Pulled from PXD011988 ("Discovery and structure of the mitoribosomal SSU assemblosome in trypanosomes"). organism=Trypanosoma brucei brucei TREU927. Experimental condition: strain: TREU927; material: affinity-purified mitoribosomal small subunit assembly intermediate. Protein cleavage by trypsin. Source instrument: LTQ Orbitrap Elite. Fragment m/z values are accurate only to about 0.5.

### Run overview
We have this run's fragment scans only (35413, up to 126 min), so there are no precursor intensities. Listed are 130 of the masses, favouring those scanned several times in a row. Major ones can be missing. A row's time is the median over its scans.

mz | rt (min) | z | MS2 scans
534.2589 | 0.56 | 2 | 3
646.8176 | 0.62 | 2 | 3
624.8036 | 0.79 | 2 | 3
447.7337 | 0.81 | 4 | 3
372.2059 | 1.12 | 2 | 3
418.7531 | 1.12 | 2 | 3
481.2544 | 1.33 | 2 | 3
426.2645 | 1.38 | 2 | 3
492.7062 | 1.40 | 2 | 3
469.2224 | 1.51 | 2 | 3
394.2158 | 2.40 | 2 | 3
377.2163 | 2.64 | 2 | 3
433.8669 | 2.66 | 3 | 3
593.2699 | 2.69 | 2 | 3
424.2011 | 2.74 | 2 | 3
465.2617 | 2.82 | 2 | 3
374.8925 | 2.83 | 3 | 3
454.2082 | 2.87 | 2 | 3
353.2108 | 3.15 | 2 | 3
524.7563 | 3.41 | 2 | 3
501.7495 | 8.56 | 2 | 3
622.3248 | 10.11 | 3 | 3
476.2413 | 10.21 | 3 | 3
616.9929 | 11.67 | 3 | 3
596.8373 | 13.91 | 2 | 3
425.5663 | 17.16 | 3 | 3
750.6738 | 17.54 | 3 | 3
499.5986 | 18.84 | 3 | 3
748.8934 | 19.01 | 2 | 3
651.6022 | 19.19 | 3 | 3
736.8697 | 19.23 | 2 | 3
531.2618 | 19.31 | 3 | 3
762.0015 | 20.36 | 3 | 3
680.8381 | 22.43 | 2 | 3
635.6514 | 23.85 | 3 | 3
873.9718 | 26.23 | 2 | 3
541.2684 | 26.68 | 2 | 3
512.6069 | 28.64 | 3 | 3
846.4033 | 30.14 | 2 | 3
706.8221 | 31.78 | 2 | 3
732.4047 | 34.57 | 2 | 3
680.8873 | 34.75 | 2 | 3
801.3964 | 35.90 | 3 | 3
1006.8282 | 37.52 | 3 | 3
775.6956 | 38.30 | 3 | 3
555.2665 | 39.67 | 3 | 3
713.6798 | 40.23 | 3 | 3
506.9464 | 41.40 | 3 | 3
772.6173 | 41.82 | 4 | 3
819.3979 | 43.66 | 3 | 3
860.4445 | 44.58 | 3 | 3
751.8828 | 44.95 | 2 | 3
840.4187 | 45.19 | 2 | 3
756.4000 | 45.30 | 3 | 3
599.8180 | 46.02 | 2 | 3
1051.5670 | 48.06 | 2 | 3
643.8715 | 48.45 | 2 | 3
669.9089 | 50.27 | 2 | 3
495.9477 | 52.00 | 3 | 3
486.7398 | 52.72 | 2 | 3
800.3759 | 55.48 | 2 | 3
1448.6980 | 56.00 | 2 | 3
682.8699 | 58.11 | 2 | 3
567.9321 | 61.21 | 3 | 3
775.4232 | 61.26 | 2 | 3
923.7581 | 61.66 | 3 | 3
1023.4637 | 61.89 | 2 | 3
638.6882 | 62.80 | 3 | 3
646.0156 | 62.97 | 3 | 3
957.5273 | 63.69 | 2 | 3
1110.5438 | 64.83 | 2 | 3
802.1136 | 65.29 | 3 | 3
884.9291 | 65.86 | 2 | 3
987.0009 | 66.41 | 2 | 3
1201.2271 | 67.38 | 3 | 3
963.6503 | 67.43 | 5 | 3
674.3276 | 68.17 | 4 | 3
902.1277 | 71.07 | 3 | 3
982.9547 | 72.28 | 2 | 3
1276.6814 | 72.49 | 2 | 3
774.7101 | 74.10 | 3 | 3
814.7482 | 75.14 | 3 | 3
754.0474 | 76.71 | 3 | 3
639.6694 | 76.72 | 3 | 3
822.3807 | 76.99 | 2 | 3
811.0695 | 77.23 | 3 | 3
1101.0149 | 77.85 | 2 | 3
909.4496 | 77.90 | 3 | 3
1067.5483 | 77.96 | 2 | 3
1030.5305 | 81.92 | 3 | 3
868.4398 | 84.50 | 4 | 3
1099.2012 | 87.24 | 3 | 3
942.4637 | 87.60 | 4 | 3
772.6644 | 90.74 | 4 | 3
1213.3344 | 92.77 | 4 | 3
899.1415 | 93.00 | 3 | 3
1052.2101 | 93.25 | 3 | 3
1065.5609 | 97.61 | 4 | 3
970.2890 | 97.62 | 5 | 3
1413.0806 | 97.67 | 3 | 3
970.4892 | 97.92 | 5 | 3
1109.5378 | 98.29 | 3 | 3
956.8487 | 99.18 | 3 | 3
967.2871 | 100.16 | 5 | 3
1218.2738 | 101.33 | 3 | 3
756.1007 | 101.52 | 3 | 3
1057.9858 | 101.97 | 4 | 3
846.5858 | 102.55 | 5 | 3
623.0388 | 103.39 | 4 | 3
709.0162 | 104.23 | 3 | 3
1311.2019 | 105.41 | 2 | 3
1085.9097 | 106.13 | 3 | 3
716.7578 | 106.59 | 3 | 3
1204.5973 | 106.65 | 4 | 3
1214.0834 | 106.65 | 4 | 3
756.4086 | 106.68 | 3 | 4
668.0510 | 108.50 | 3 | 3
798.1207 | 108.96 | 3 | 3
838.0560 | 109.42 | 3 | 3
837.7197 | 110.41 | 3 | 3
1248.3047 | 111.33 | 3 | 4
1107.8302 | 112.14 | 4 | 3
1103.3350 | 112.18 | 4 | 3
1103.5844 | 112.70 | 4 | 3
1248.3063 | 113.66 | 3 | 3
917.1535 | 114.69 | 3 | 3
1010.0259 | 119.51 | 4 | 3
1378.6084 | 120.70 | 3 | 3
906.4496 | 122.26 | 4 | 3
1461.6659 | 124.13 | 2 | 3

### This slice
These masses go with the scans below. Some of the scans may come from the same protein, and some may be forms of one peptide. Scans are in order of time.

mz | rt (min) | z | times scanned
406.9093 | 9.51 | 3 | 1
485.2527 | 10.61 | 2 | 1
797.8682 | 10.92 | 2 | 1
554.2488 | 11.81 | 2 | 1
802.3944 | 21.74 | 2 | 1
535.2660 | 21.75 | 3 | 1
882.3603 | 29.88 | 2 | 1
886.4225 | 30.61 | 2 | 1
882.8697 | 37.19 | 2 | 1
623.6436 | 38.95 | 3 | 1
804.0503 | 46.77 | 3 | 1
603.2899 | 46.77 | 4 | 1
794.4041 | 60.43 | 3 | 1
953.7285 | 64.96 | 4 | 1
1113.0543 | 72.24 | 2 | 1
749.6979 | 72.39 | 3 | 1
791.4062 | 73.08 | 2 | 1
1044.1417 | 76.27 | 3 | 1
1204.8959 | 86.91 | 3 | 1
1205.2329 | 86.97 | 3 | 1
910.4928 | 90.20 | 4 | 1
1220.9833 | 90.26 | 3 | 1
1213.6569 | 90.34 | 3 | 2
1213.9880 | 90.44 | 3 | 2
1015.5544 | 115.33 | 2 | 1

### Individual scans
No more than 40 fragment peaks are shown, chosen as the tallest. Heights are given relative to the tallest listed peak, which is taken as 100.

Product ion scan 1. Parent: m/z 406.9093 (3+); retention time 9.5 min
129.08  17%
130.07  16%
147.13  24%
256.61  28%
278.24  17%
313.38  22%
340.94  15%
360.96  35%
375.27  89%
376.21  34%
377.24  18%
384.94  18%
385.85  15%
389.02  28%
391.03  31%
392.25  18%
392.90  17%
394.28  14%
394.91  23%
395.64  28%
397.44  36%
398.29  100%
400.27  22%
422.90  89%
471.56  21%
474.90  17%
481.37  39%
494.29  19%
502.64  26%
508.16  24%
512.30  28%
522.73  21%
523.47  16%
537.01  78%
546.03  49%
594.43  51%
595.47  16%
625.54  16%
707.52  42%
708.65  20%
Call: NRPLLLHPMK
P(correct): 99%
Assignments: y1 = 147.13; y2 = 278.24; y5++ = 313.38; y3 = 375.27; b7++ = 422.90; b8++ = 471.56; y8++ = 474.90; b4 = 481.37; y4-H2O = 494.29; y4 = 512.30; b9++ = 537.01; b5 = 594.43; b5 isotope = 595.47; y5 = 625.54; b6 = 707.52; b6 isotope = 708.65

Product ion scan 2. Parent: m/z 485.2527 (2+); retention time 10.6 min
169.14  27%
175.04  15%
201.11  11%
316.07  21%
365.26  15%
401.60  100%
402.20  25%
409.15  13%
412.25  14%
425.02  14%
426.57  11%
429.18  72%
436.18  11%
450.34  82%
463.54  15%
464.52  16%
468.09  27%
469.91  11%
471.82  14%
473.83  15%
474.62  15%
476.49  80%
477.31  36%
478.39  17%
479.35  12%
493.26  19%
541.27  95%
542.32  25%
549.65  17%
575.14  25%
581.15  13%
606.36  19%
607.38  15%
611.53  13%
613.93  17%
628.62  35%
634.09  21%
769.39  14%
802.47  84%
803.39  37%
Call: LSDLPPGDR
P(correct): 95%
Assignments: y1 = 175.04; b2 = 201.11; b3 = 316.07; b4 = 429.18; precursor-H2O++ = 476.49; y5 = 541.27; y5 isotope = 542.32; y7 = 769.39

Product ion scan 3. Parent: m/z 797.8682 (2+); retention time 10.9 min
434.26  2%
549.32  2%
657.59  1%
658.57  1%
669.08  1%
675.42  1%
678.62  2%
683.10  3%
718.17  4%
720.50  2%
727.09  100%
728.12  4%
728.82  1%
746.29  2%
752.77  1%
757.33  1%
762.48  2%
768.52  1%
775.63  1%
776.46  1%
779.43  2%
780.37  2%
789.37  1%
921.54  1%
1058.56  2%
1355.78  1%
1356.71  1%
Call: AAPPSLHENEDC[Carbamidomethyl]VR
P(correct): 95%
Assignments: y3 = 434.26; y12-H2O++ = 718.17; y12++ = 727.09; y13++ = 762.48

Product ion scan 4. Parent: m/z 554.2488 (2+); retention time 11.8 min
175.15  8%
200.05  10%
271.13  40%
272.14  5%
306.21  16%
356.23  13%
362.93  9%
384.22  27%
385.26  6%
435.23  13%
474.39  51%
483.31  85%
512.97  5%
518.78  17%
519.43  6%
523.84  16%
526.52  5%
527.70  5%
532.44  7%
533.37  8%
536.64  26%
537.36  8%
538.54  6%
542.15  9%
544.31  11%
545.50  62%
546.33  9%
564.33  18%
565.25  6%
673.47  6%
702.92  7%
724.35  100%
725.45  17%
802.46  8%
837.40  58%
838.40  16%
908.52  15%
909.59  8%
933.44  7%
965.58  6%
Call: AAQIC[Carbamidomethyl]EEMR
P(correct): 99%
Assignments: y1 = 175.15; b3 = 271.13; y2 = 306.21; a4 = 356.23; y5++ = 362.93; b4 = 384.22; b4 isotope = 385.26; y3 = 435.23; y7-H2O++ = 474.39; y7++ = 483.31; y8++ = 518.78; b5 = 544.31; precursor-H2O++ = 545.50; y4 = 564.33; y4 isotope = 565.25; b6 = 673.47; y5 = 724.35; y5 isotope = 725.45; b7 = 802.46; y6 = 837.40; y6 isotope = 838.40; b8 = 933.44; y7 = 965.58

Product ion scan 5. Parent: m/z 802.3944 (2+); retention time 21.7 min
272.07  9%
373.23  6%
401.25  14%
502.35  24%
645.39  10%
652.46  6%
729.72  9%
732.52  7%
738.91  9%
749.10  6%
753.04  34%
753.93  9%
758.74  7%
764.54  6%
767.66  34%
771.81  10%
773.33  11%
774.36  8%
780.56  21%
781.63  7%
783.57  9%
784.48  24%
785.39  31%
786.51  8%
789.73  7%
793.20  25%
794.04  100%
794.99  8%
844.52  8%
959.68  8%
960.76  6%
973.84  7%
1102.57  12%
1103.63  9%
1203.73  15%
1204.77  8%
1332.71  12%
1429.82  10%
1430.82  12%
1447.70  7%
Call: RDEMIQVTEAAANR
P(correct): 99%
Assignments: b2 = 272.07; a3 = 373.23; b3 = 401.25; y5 = 502.35; b5 = 645.39; y7 = 732.52; b6 = 773.33; a7 = 844.52; y9 = 959.68; b9 = 1102.57; b9 isotope = 1103.63; y11 = 1203.73; y11 isotope = 1204.77; y12 = 1332.71; b13 = 1429.82; y13-NH3 = 1430.82; y13 = 1447.70

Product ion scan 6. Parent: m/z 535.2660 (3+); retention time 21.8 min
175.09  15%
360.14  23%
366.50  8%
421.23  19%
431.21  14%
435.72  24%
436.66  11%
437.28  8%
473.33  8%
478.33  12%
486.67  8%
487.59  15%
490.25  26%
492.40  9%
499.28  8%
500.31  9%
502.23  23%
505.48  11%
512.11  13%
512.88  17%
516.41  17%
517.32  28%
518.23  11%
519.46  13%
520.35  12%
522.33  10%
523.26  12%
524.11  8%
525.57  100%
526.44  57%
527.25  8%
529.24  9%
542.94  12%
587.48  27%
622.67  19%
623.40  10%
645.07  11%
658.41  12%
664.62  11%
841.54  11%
Call: RDEMIQVTEAAANR
P(correct): 99%
Assignments: y1 = 175.09; y3 = 360.14; y7++ = 366.50; y4 = 431.21; b8-H2O++ = 478.33; y5 = 502.23; precursor-H2O+++ = 529.24; b10++ = 587.48; b11++ = 622.67

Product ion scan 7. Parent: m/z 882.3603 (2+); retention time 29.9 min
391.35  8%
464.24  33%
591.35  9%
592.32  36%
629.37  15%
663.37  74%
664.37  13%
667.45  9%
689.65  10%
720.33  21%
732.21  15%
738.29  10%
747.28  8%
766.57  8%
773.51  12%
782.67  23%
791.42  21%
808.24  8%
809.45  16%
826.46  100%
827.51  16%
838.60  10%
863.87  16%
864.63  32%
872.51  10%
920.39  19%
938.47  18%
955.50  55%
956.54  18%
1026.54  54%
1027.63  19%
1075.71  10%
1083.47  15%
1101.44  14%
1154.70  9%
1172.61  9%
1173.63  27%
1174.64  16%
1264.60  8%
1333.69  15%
Call: EATEC[Carbamidomethyl]FAEYAQDSSR
P(correct): 99%
Assignments: y4 = 464.24; b5 = 591.35; y5 = 592.32; y6 = 663.37; y6 isotope = 664.37; y11++ = 667.45; b6-H2O = 720.33; b6 = 738.29; y13-H2O++ = 773.51; y13++ = 782.67; b7-H2O = 791.42; y7-H2O = 808.24; b7 or y7-NH3 = 809.45; y7 = 826.46; y7 isotope = 827.51; b8-H2O = 920.39; b8 = 938.47; y8 = 955.50; y8 isotope = 956.54; y9 = 1026.54; y9 isotope = 1027.63; b9-H2O = 1083.47; b9 = 1101.44; b10 = 1172.61; y10 = 1173.63; y10 isotope = 1174.64; y11 = 1333.69

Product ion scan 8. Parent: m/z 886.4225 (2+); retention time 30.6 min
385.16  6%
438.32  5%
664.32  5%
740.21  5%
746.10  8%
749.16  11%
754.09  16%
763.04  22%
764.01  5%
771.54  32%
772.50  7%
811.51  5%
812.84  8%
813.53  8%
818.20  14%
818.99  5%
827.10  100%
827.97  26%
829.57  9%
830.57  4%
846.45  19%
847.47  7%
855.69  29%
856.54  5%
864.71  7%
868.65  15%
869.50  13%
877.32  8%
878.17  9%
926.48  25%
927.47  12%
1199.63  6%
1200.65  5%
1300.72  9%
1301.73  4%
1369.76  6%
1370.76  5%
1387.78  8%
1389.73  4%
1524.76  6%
Call: LPARPEFDSWTSHQT
P(correct): 99%
Assignments: y3 = 385.16; b4 = 438.32; b6 = 664.32; y12++ = 746.10; b13-H2O++ = 754.09; b13++ = 763.04; b7 = 811.51; b14++ = 827.10; y7 = 846.45; y7 isotope = 847.47; b8 = 926.48; b8 isotope = 927.47; b10 = 1199.63; b10 isotope = 1200.65; b11 = 1300.72; b11 isotope = 1301.73; b12-H2O = 1369.76; b12 = 1387.78; b13 = 1524.76

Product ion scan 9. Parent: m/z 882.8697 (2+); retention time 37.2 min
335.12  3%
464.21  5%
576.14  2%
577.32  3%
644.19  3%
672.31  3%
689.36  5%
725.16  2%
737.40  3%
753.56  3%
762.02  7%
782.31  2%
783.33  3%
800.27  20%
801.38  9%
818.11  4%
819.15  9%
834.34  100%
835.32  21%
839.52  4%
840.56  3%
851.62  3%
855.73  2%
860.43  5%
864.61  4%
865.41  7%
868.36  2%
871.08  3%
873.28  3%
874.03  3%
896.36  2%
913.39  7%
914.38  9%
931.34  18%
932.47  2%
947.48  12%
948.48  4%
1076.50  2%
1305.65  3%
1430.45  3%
Call: EIGC[Carbamidomethyl]DNELPC[Carbamidomethyl]LEC[Carbamidomethyl]R
P(correct): 99%
Assignments: y2 = 335.12; y3 = 464.21; y4 = 577.32; b6-NH3 = 672.31; b6 = 689.36; y5 = 737.40; y12++ = 762.02; b7-H2O = 800.27; b7-H2O isotope = 801.38; y6 = 834.34; y6 isotope = 835.32; precursor-H2O++ = 874.03; b8-H2O = 913.39; b8-NH3 = 914.38; b8 = 931.34; b8 isotope = 932.47; y7 = 947.48; y7 isotope = 948.48; y8 = 1076.50; y10 = 1305.65; b12 = 1430.45

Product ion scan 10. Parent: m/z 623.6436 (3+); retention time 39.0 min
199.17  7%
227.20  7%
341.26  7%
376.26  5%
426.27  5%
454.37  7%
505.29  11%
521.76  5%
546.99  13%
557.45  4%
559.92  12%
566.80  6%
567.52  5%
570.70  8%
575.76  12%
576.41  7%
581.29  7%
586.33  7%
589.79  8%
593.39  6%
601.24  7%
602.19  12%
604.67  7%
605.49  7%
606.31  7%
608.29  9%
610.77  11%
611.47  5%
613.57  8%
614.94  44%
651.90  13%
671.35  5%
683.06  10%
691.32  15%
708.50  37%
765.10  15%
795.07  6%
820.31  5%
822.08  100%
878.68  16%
Call: ILNILMEHDVADESNR
P(correct): 99%
Assignments: a2 = 199.17; b2 = 227.20; b3 = 341.26; y3 = 376.26; b4 = 454.37; y4 = 505.29; y9++ = 521.76; b5 = 567.52; b10++ = 589.79; y5-H2O = 602.19; y11++ = 651.90; b12++ = 683.06; y6 = 691.32; y12++ = 708.50; y13++ = 765.10; y14++ = 822.08; y15++ = 878.68

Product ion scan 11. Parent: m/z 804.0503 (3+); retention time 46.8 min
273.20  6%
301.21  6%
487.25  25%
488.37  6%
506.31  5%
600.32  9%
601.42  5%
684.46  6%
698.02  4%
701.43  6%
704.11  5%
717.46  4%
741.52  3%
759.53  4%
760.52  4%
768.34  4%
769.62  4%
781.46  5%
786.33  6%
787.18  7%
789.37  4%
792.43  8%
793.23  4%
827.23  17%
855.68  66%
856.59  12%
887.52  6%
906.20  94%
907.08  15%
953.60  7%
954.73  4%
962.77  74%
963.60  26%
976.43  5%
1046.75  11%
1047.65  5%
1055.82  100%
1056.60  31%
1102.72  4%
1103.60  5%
Call: NWWLTGGNNYELVHEVGHER
P(correct): 90%
Assignments: a2 = 273.20; b2 = 301.21; b3 = 487.25; b3 isotope = 488.37; b4 = 600.32; b5 = 701.43; y14++ = 827.23; y15++ = 855.68; y16++ = 906.20; y17-H2O++ = 953.60; y17++ = 962.77; y18-H2O++ = 1046.75; y18++ = 1055.82

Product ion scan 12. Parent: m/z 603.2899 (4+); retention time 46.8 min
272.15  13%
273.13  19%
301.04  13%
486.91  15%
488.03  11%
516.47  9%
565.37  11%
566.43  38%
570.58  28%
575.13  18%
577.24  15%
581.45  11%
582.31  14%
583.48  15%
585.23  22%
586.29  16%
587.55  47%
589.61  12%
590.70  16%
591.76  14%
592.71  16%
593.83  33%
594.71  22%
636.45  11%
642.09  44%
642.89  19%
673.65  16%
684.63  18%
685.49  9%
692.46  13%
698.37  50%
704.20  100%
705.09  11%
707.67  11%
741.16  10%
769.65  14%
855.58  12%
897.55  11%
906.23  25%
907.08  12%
Same neutral mass as scan 11, in a different charge state and at about the same time. Shared peaks include that scan's b2, y15++ and y16++.
Call: NWWLTGGNNYELVHEVGHER
P(correct): 90%
Assignments: a2 = 273.13; b2 = 301.04; b4-H2O = 582.31; y10-H2O++ = 593.83; y17+++ = 642.09; y11++ = 684.63; y18+++ = 704.20; y15++ = 855.58; y16++ = 906.23

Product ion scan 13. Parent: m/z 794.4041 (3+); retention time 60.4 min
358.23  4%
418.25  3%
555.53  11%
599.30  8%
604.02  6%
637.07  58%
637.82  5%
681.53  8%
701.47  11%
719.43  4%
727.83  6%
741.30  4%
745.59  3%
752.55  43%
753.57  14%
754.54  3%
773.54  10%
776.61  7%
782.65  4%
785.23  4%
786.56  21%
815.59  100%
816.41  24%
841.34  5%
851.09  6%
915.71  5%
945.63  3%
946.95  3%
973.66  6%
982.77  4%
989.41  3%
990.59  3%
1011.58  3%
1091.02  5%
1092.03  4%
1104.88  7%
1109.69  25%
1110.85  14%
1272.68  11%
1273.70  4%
Call: RQGLLLAPPYPC[Carbamidomethyl]AENPWGWR
P(correct): 90%
Assignments: y3 = 418.25; b10++ = 555.53; b11++ = 604.02; y10++ = 637.07; b6 = 681.53; y5 = 701.47; b13++ = 719.43; b7 = 752.55; b7 isotope = 753.57; y13++ or y6 = 815.59; y14++ = 851.09; b17-H2O++ = 973.66; b17++ = 982.77; b10 = 1109.69; b10 isotope = 1110.85; y10 = 1272.68; y10 isotope = 1273.70

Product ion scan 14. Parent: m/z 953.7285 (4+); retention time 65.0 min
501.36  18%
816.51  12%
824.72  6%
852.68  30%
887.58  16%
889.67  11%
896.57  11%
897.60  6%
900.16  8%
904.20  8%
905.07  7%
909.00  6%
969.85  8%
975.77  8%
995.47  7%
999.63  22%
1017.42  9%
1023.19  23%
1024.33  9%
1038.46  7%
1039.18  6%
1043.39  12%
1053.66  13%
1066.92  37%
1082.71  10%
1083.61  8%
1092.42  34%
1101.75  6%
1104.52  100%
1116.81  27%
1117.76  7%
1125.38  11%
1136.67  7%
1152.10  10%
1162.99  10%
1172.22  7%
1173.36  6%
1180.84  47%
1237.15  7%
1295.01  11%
Call: not identified

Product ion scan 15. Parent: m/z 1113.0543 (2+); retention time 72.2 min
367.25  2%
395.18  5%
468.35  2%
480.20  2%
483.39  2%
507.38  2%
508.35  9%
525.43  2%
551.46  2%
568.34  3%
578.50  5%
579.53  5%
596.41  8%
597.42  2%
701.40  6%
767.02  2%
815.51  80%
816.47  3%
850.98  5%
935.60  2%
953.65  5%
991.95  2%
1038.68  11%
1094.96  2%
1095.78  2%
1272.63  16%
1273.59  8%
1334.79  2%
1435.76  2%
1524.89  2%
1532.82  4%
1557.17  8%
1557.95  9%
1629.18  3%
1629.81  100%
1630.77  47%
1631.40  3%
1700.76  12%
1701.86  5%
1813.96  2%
Relative to scan 13, this peptide measures about 156.10 Da lighter. Shared peaks include that scan's y5, y10 and y14++. Moved by the same mass: scan 13's b6 to 525.43 (b5 here), b7 to 596.41 (b6 here), b10 to 953.65 (b9 here).
Call: QGLLLAPPYPC[Carbamidomethyl]AENPWGWR
P(correct): 90%
Assignments: b4-NH3 = 395.18; b5-H2O = 507.38; b5-NH3 = 508.35; b5 = 525.43; a6 = 568.34; b6-H2O = 578.50; b6 = 596.41; b6 isotope = 597.42; y5 = 701.40; y6 = 815.51; y6 isotope = 816.47; y14++ = 850.98; b9-H2O = 935.60; b9 = 953.65; y10 = 1272.63; y10 isotope = 1273.59; y11 = 1435.76; b14 = 1524.89; y12 = 1532.82; y13 = 1629.81; y13 isotope = 1630.77; y14 = 1700.76; y14 isotope = 1701.86; y15 = 1813.96

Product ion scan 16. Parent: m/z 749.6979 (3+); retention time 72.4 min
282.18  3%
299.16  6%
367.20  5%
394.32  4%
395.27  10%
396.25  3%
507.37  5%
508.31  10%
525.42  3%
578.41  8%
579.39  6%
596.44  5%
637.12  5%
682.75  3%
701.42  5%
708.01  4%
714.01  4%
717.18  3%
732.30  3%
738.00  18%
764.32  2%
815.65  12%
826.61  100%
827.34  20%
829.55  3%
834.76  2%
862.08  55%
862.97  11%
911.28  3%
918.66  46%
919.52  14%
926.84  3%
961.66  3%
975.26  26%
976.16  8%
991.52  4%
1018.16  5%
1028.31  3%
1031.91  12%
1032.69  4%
Call: QGLLLAPPYPC[Carbamidomethyl]AENPWGWR with a sodium ion in place of a proton (+21.982 Da) (unlocalised)
P(correct): 40%
Assignments: b3-NH3 = 282.18; b3 = 299.16; b4-H2O = 394.32; b4-NH3 = 395.27; b4-NH3 isotope = 396.25; b5-H2O = 507.37; b5-NH3 = 508.31; b5 = 525.42; b6-H2O = 578.41; b6 = 596.44; y5 = 701.42; b13-H2O++ = 708.01; b13++ = 717.18; y6 = 815.65; y13++ = 826.61; y14++ = 862.08; y15++ = 918.66; y16++ = 975.26; y17++ = 1031.91

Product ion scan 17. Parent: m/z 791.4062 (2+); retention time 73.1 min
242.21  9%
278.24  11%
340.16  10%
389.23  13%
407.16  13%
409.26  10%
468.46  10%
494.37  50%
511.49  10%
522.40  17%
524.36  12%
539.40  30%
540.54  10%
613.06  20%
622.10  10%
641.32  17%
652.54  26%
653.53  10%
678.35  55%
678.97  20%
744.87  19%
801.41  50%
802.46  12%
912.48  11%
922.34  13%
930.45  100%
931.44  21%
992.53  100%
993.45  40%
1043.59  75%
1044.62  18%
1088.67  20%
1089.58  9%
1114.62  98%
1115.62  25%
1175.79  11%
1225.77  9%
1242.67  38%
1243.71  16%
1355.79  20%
Call: LLLQALEC[Carbamidomethyl]FSEMK
P(correct): 99%
Assignments: y2 = 278.24; y3-H2O = 389.23; y3 = 407.16; b4 = 468.46; y4 = 494.37; a5 = 511.49; b5-NH3 = 522.40; b5 = 539.40; b5 isotope = 540.54; y10-H2O++ = 613.06; y10++ = 622.10; y5 = 641.32; b6 = 652.54; b6 isotope = 653.53; y11++ = 678.35; y6 = 801.41; y6 isotope = 802.46; y7-H2O = 912.48; y7 = 930.45; y7 isotope = 931.44; y8 = 1043.59; y8 isotope = 1044.62; b9 = 1088.67; b9 isotope = 1089.58; y9 = 1114.62; y9 isotope = 1115.62; b10 = 1175.79; y10 = 1242.67; y10 isotope = 1243.71; y11 = 1355.79

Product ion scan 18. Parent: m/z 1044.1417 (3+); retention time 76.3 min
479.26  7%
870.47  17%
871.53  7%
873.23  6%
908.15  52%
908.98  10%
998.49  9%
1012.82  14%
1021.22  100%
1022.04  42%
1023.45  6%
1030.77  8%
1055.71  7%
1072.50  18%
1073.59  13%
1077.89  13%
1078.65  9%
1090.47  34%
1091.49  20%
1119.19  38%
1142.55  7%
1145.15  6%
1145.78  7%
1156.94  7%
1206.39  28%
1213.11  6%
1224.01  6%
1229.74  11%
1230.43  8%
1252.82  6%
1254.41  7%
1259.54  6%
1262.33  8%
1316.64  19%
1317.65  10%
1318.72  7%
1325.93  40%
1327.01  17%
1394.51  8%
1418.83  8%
Call: ASGQIGDFNSLPEPDQDTFLQYVEGC[Carbamidomethyl]SR
P(correct): 90%
Assignments: y4 = 479.26; y7 = 870.47; y7 isotope = 871.53; y15++ = 908.15; y8 = 998.49; y17++ = 1021.22; b11-H2O = 1072.50; b11-H2O isotope = 1073.59; y18++ = 1077.89; b11 = 1090.47; b11 isotope = 1091.49; b23++ = 1262.33; b13 = 1316.64; b13 isotope = 1317.65; y24++ = 1394.51

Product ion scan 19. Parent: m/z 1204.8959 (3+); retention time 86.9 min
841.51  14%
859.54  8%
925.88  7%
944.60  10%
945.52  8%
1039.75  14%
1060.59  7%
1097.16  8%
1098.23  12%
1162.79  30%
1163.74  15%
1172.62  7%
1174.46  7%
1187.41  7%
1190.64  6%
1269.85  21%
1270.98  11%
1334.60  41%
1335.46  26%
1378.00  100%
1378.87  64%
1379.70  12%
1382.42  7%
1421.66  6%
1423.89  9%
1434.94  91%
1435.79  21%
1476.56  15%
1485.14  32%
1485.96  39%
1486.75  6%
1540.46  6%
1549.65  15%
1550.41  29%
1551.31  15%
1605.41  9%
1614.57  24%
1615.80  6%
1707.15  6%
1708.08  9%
Call: VTDAEETLSEDVMDVEEINATFDDVGGLEDVKK
P(correct): 90%
Assignments: b8 = 859.54; y17++ = 925.88; y9 = 944.60; y19++ = 1039.75; b19++ = 1060.59; y20++ = 1097.16; y21++ = 1162.79; b11-H2O = 1172.62; y11 = 1174.46; b11 = 1190.64; y23++ = 1269.85; y24++ = 1334.60; y25++ = 1378.00; y27++ = 1485.14; y28-H2O++ = 1540.46; y28++ = 1549.65; y31++ = 1707.15

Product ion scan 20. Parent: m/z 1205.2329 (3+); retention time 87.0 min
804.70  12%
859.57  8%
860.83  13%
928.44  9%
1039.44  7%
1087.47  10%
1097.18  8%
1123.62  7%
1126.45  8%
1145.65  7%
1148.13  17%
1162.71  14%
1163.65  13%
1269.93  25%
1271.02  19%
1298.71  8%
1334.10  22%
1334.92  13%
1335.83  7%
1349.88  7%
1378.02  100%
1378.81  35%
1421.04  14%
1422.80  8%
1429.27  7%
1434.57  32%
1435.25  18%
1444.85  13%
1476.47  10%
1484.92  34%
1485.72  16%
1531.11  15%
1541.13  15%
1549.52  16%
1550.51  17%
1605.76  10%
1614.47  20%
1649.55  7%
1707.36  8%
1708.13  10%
Call: VTDAEETLSEDVMDVEEINATFDDVGGLEDVKK with an M+1 precursor
P(correct): 85%
Assignments: y15++ = 804.70; b8 = 859.57; y16++ = 860.83; b9-H2O = 928.44; y19++ = 1039.44; y20++ = 1097.18; y21++ = 1162.71; y23++ = 1269.93; y24++ = 1334.10; y25++ = 1378.02; y13 = 1422.80; y26++ = 1434.57; y27++ = 1484.92; y28++ = 1549.52; y30++ = 1649.55

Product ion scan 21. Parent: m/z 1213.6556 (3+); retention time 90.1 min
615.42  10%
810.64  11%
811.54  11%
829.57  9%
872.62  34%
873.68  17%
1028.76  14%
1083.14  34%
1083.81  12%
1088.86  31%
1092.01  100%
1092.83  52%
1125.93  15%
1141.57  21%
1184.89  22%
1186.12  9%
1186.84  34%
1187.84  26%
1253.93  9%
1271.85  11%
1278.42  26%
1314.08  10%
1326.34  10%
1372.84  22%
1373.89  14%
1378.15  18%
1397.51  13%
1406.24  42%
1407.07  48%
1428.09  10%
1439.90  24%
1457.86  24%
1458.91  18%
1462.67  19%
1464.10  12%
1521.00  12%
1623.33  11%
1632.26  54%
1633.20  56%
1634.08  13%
Call: TFQPELLGQAWSVPNKPLLFWGTGVSAVQQALR
P(correct): 90%
Assignments: y5 = 615.42; b7 = 829.57; y8 = 872.62; y10 = 1028.76; y20++ = 1092.01; y21++ = 1141.57; y22++ = 1184.89; y12 = 1186.84; y12 isotope = 1187.84; b11 = 1271.85; y13 = 1372.84; y13 isotope = 1373.89; y26++ = 1406.24; b26++ = 1428.09; b13-H2O = 1439.90; b13 = 1457.86; b13 isotope = 1458.91; y27++ = 1462.67; y30++ = 1632.26

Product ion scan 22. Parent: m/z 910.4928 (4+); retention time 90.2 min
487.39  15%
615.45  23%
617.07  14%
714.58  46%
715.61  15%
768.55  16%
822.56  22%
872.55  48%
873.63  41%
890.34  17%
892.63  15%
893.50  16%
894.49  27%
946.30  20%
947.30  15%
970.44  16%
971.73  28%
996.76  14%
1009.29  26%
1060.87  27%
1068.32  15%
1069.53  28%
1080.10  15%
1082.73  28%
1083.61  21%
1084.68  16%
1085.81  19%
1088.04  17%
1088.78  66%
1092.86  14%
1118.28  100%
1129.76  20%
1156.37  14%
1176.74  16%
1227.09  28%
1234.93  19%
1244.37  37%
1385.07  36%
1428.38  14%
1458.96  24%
Call: TFQPELLGQAWSVPNKPLLFWGTGVSAVQQALR
P(correct): 90%
Assignments: y4 = 487.39; y5 = 615.45; y6 = 714.58; y6 isotope = 715.61; y7-NH3 = 768.55; y8 = 872.55; y9 = 971.73; b19++ = 1060.87; b10 = 1085.81; y11 = 1129.76; b21++ = 1227.09

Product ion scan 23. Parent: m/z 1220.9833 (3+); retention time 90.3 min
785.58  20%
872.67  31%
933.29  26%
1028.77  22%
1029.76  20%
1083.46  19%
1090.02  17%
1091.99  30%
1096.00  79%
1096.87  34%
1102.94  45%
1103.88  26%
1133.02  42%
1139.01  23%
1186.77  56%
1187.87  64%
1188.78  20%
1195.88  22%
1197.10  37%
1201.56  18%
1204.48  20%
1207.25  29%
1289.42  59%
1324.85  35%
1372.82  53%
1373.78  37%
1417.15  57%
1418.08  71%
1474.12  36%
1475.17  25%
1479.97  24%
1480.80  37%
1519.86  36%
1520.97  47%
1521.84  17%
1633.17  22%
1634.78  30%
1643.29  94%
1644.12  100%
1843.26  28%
Call: unassigned

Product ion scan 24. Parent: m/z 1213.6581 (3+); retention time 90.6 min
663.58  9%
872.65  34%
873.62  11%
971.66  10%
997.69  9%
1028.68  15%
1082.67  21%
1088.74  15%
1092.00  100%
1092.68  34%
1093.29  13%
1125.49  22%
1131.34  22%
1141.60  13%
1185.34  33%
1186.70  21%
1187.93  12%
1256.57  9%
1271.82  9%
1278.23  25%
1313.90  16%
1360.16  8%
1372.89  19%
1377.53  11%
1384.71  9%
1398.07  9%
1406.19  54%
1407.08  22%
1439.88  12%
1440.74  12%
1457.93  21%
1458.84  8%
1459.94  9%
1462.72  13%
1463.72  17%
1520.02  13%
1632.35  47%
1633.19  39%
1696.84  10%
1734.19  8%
Same precursor as scan 21. Recurring here: scan 21's y10, y12, y13, y20++, y21++, y26++, y27++ and y30++.
Call: TFQPELLGQAWSVPNKPLLFWGTGVSAVQQALR
P(correct): 99%
Assignments: y8 = 872.65; y9 = 971.66; b9-NH3 = 997.69; y10 = 1028.68; y30+++ = 1088.74; y20++ = 1092.00; y31+++ = 1131.34; y21++ = 1141.60; y12 = 1186.70; b11 = 1271.82; y13 = 1372.89; y25++ = 1377.53; b25++ = 1384.71; y26++ = 1406.19; b13-H2O = 1439.88; b13 = 1457.93; b13 isotope = 1458.84; y27++ = 1462.72; b27++ = 1463.72; y14 = 1520.02; y30++ = 1632.35

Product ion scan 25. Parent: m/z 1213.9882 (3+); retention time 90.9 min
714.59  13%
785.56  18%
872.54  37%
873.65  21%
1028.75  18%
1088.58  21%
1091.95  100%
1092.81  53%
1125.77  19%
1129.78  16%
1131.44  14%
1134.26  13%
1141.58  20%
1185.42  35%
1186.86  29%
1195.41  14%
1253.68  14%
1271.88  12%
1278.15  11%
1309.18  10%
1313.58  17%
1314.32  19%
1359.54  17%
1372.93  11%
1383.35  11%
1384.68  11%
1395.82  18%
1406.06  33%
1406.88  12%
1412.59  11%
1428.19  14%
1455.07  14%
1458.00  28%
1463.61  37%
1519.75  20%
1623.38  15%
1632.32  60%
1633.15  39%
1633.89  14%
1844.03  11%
Against scan 24, this peptide measures about 0.99 Da heavier. Recurring here: scan 24's b25++, y8, y10, y12, y13, y20++, y26++ and y31+++.
Call: TFQPELLGQAWSVPN[Deamidated]KPLLFWGTGVSAVQQALR
P(correct): 70%
Assignments: y6 = 714.59; y7 = 785.56; y8 = 872.54; y10 = 1028.75; y20++ = 1091.95; y11 = 1129.78; y31+++ = 1131.44; y22++ = 1185.42; y12 = 1186.86; b11-H2O = 1253.68; b11 = 1271.88; y23++ = 1278.15; y13 = 1372.93; b25++ = 1384.68; y26++ = 1406.06; b26++ = 1428.19; b27-H2O++ = 1455.07; b13 = 1458.00; y28++ or y14 = 1519.75

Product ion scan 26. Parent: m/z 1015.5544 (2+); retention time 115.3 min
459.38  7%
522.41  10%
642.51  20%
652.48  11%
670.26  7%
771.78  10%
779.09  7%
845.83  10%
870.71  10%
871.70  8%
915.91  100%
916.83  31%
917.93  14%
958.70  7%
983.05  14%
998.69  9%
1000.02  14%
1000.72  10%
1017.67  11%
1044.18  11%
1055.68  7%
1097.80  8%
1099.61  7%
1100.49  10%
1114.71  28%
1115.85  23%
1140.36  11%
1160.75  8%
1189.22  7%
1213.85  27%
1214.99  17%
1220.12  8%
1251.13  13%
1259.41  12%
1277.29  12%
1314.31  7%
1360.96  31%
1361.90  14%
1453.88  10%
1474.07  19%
Call: LSPC[Carbamidomethyl]VIFVDEIDALLGLR
P(correct): 99%
Assignments: y6 or a6 = 642.51; b6-H2O = 652.48; y8 = 870.71; y16++ = 915.91; y10-NH3 = 1097.80; y10 = 1114.71; y10 isotope = 1115.85; b10 = 1160.75; y11 = 1213.85; y11 isotope = 1214.99; y12 = 1360.96; y12 isotope = 1361.90; y13 = 1474.07

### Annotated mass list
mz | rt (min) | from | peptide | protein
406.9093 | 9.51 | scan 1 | NRPLLLHPMK | Uncharacterized protein (Q38A63)
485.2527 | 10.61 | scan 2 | LSDLPPGDR | Uncharacterized protein (Q38A63)
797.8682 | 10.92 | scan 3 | AAPPSLHENEDC[Carbamidomethyl]VR | Uncharacterized protein (Q38A63)
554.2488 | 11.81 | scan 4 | AAQIC[Carbamidomethyl]EEMR | Uncharacterized protein (Q38A63)
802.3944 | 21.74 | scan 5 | RDEMIQVTEAAANR | Uncharacterized protein (Q38A63)
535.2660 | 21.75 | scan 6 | RDEMIQVTEAAANR | Uncharacterized protein (Q38A63)
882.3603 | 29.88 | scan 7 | EATEC[Carbamidomethyl]FAEYAQDSSR | Uncharacterized protein (Q38A63)
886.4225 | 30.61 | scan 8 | LPARPEFDSWTSHQT | Uncharacterized protein (Q38A63)
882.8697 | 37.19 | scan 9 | EIGC[Carbamidomethyl]DNELPC[Carbamidomethyl]LEC[Carbamidomethyl]R | Tb05.28F8.390
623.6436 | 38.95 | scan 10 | ILNILMEHDVADESNR | Tb05.28F8.390
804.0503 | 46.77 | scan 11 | NWWLTGGNNYELVHEVGHER | Uncharacterized protein (Q38A63)
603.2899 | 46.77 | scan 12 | NWWLTGGNNYELVHEVGHER | Uncharacterized protein (Q38A63)
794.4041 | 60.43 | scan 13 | RQGLLLAPPYPC[Carbamidomethyl]AENPWGWR | Kinteoplast poly(A) polymerase complex 1 subunit (Q381K1)
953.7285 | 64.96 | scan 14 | unassigned | -
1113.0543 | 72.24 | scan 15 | QGLLLAPPYPC[Carbamidomethyl]AENPWGWR | Kinteoplast poly(A) polymerase complex 1 subunit (Q381K1)
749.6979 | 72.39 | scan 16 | QGLLLAPPYPC[Carbamidomethyl]AENPWGWR plus a sodium ion in place of a proton (+21.982 Da), site not determined (only a guess) | Kinteoplast poly(A) polymerase complex 1 subunit (Q381K1), if the peptide is right
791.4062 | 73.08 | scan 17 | LLLQALEC[Carbamidomethyl]FSEMK | Uncharacterized protein (Q38A63)
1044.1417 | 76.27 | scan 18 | ASGQIGDFNSLPEPDQDTFLQYVEGC[Carbamidomethyl]SR | Uncharacterized protein (Q38A63)
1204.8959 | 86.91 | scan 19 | VTDAEETLSEDVMDVEEINATFDDVGGLEDVKK | Tb05.28F8.390
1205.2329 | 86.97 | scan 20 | VTDAEETLSEDVMDVEEINATFDDVGGLEDVKK with an M+1 precursor | Tb05.28F8.390
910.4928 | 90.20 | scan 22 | TFQPELLGQAWSVPNKPLLFWGTGVSAVQQALR | Kinteoplast poly(A) polymerase complex 1 subunit (Q381K1)
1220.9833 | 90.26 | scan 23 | unassigned | -
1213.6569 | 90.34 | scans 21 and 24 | TFQPELLGQAWSVPNKPLLFWGTGVSAVQQALR | Kinteoplast poly(A) polymerase complex 1 subunit (Q381K1)
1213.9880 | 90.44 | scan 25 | TFQPELLGQAWSVPN[Deamidated]KPLLFWGTGVSAVQQALR (uncertain) | Kinteoplast poly(A) polymerase complex 1 subunit (Q381K1), if the peptide is right
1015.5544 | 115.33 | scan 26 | LSPC[Carbamidomethyl]VIFVDEIDALLGLR | Tb05.28F8.390

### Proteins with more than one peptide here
- Scans 1, 2, 3, 4, 5, 6, 7, 8, 11, 12, 17 and 18: 10 peptides of Uncharacterized protein (Tb10.6k15.1310, Q38A63). These scans cover residues 59-93, 103-111, 137-177, 196-204, 209-222, 238-251, 284-293 and 304-318 of its 318 residues.
- Scans 9, 10, 19, 20 and 26: 4 peptides of AAA+ ATPase domain-containing protein (Tb05.28F8.390, Q57W41). These scans cover residues 59-91, 174-191, 257-272 and 305-318 of its 335 residues.
- Scans 13, 15, 21, 22 and 24: 3 peptides of Kinteoplast poly(A) polymerase complex 1 subunit (Tb11.01.7510, Q381K1). These scans cover residues 683-715 and 725-744 of its 754 residues. Scans 16 and 25 may belong here too.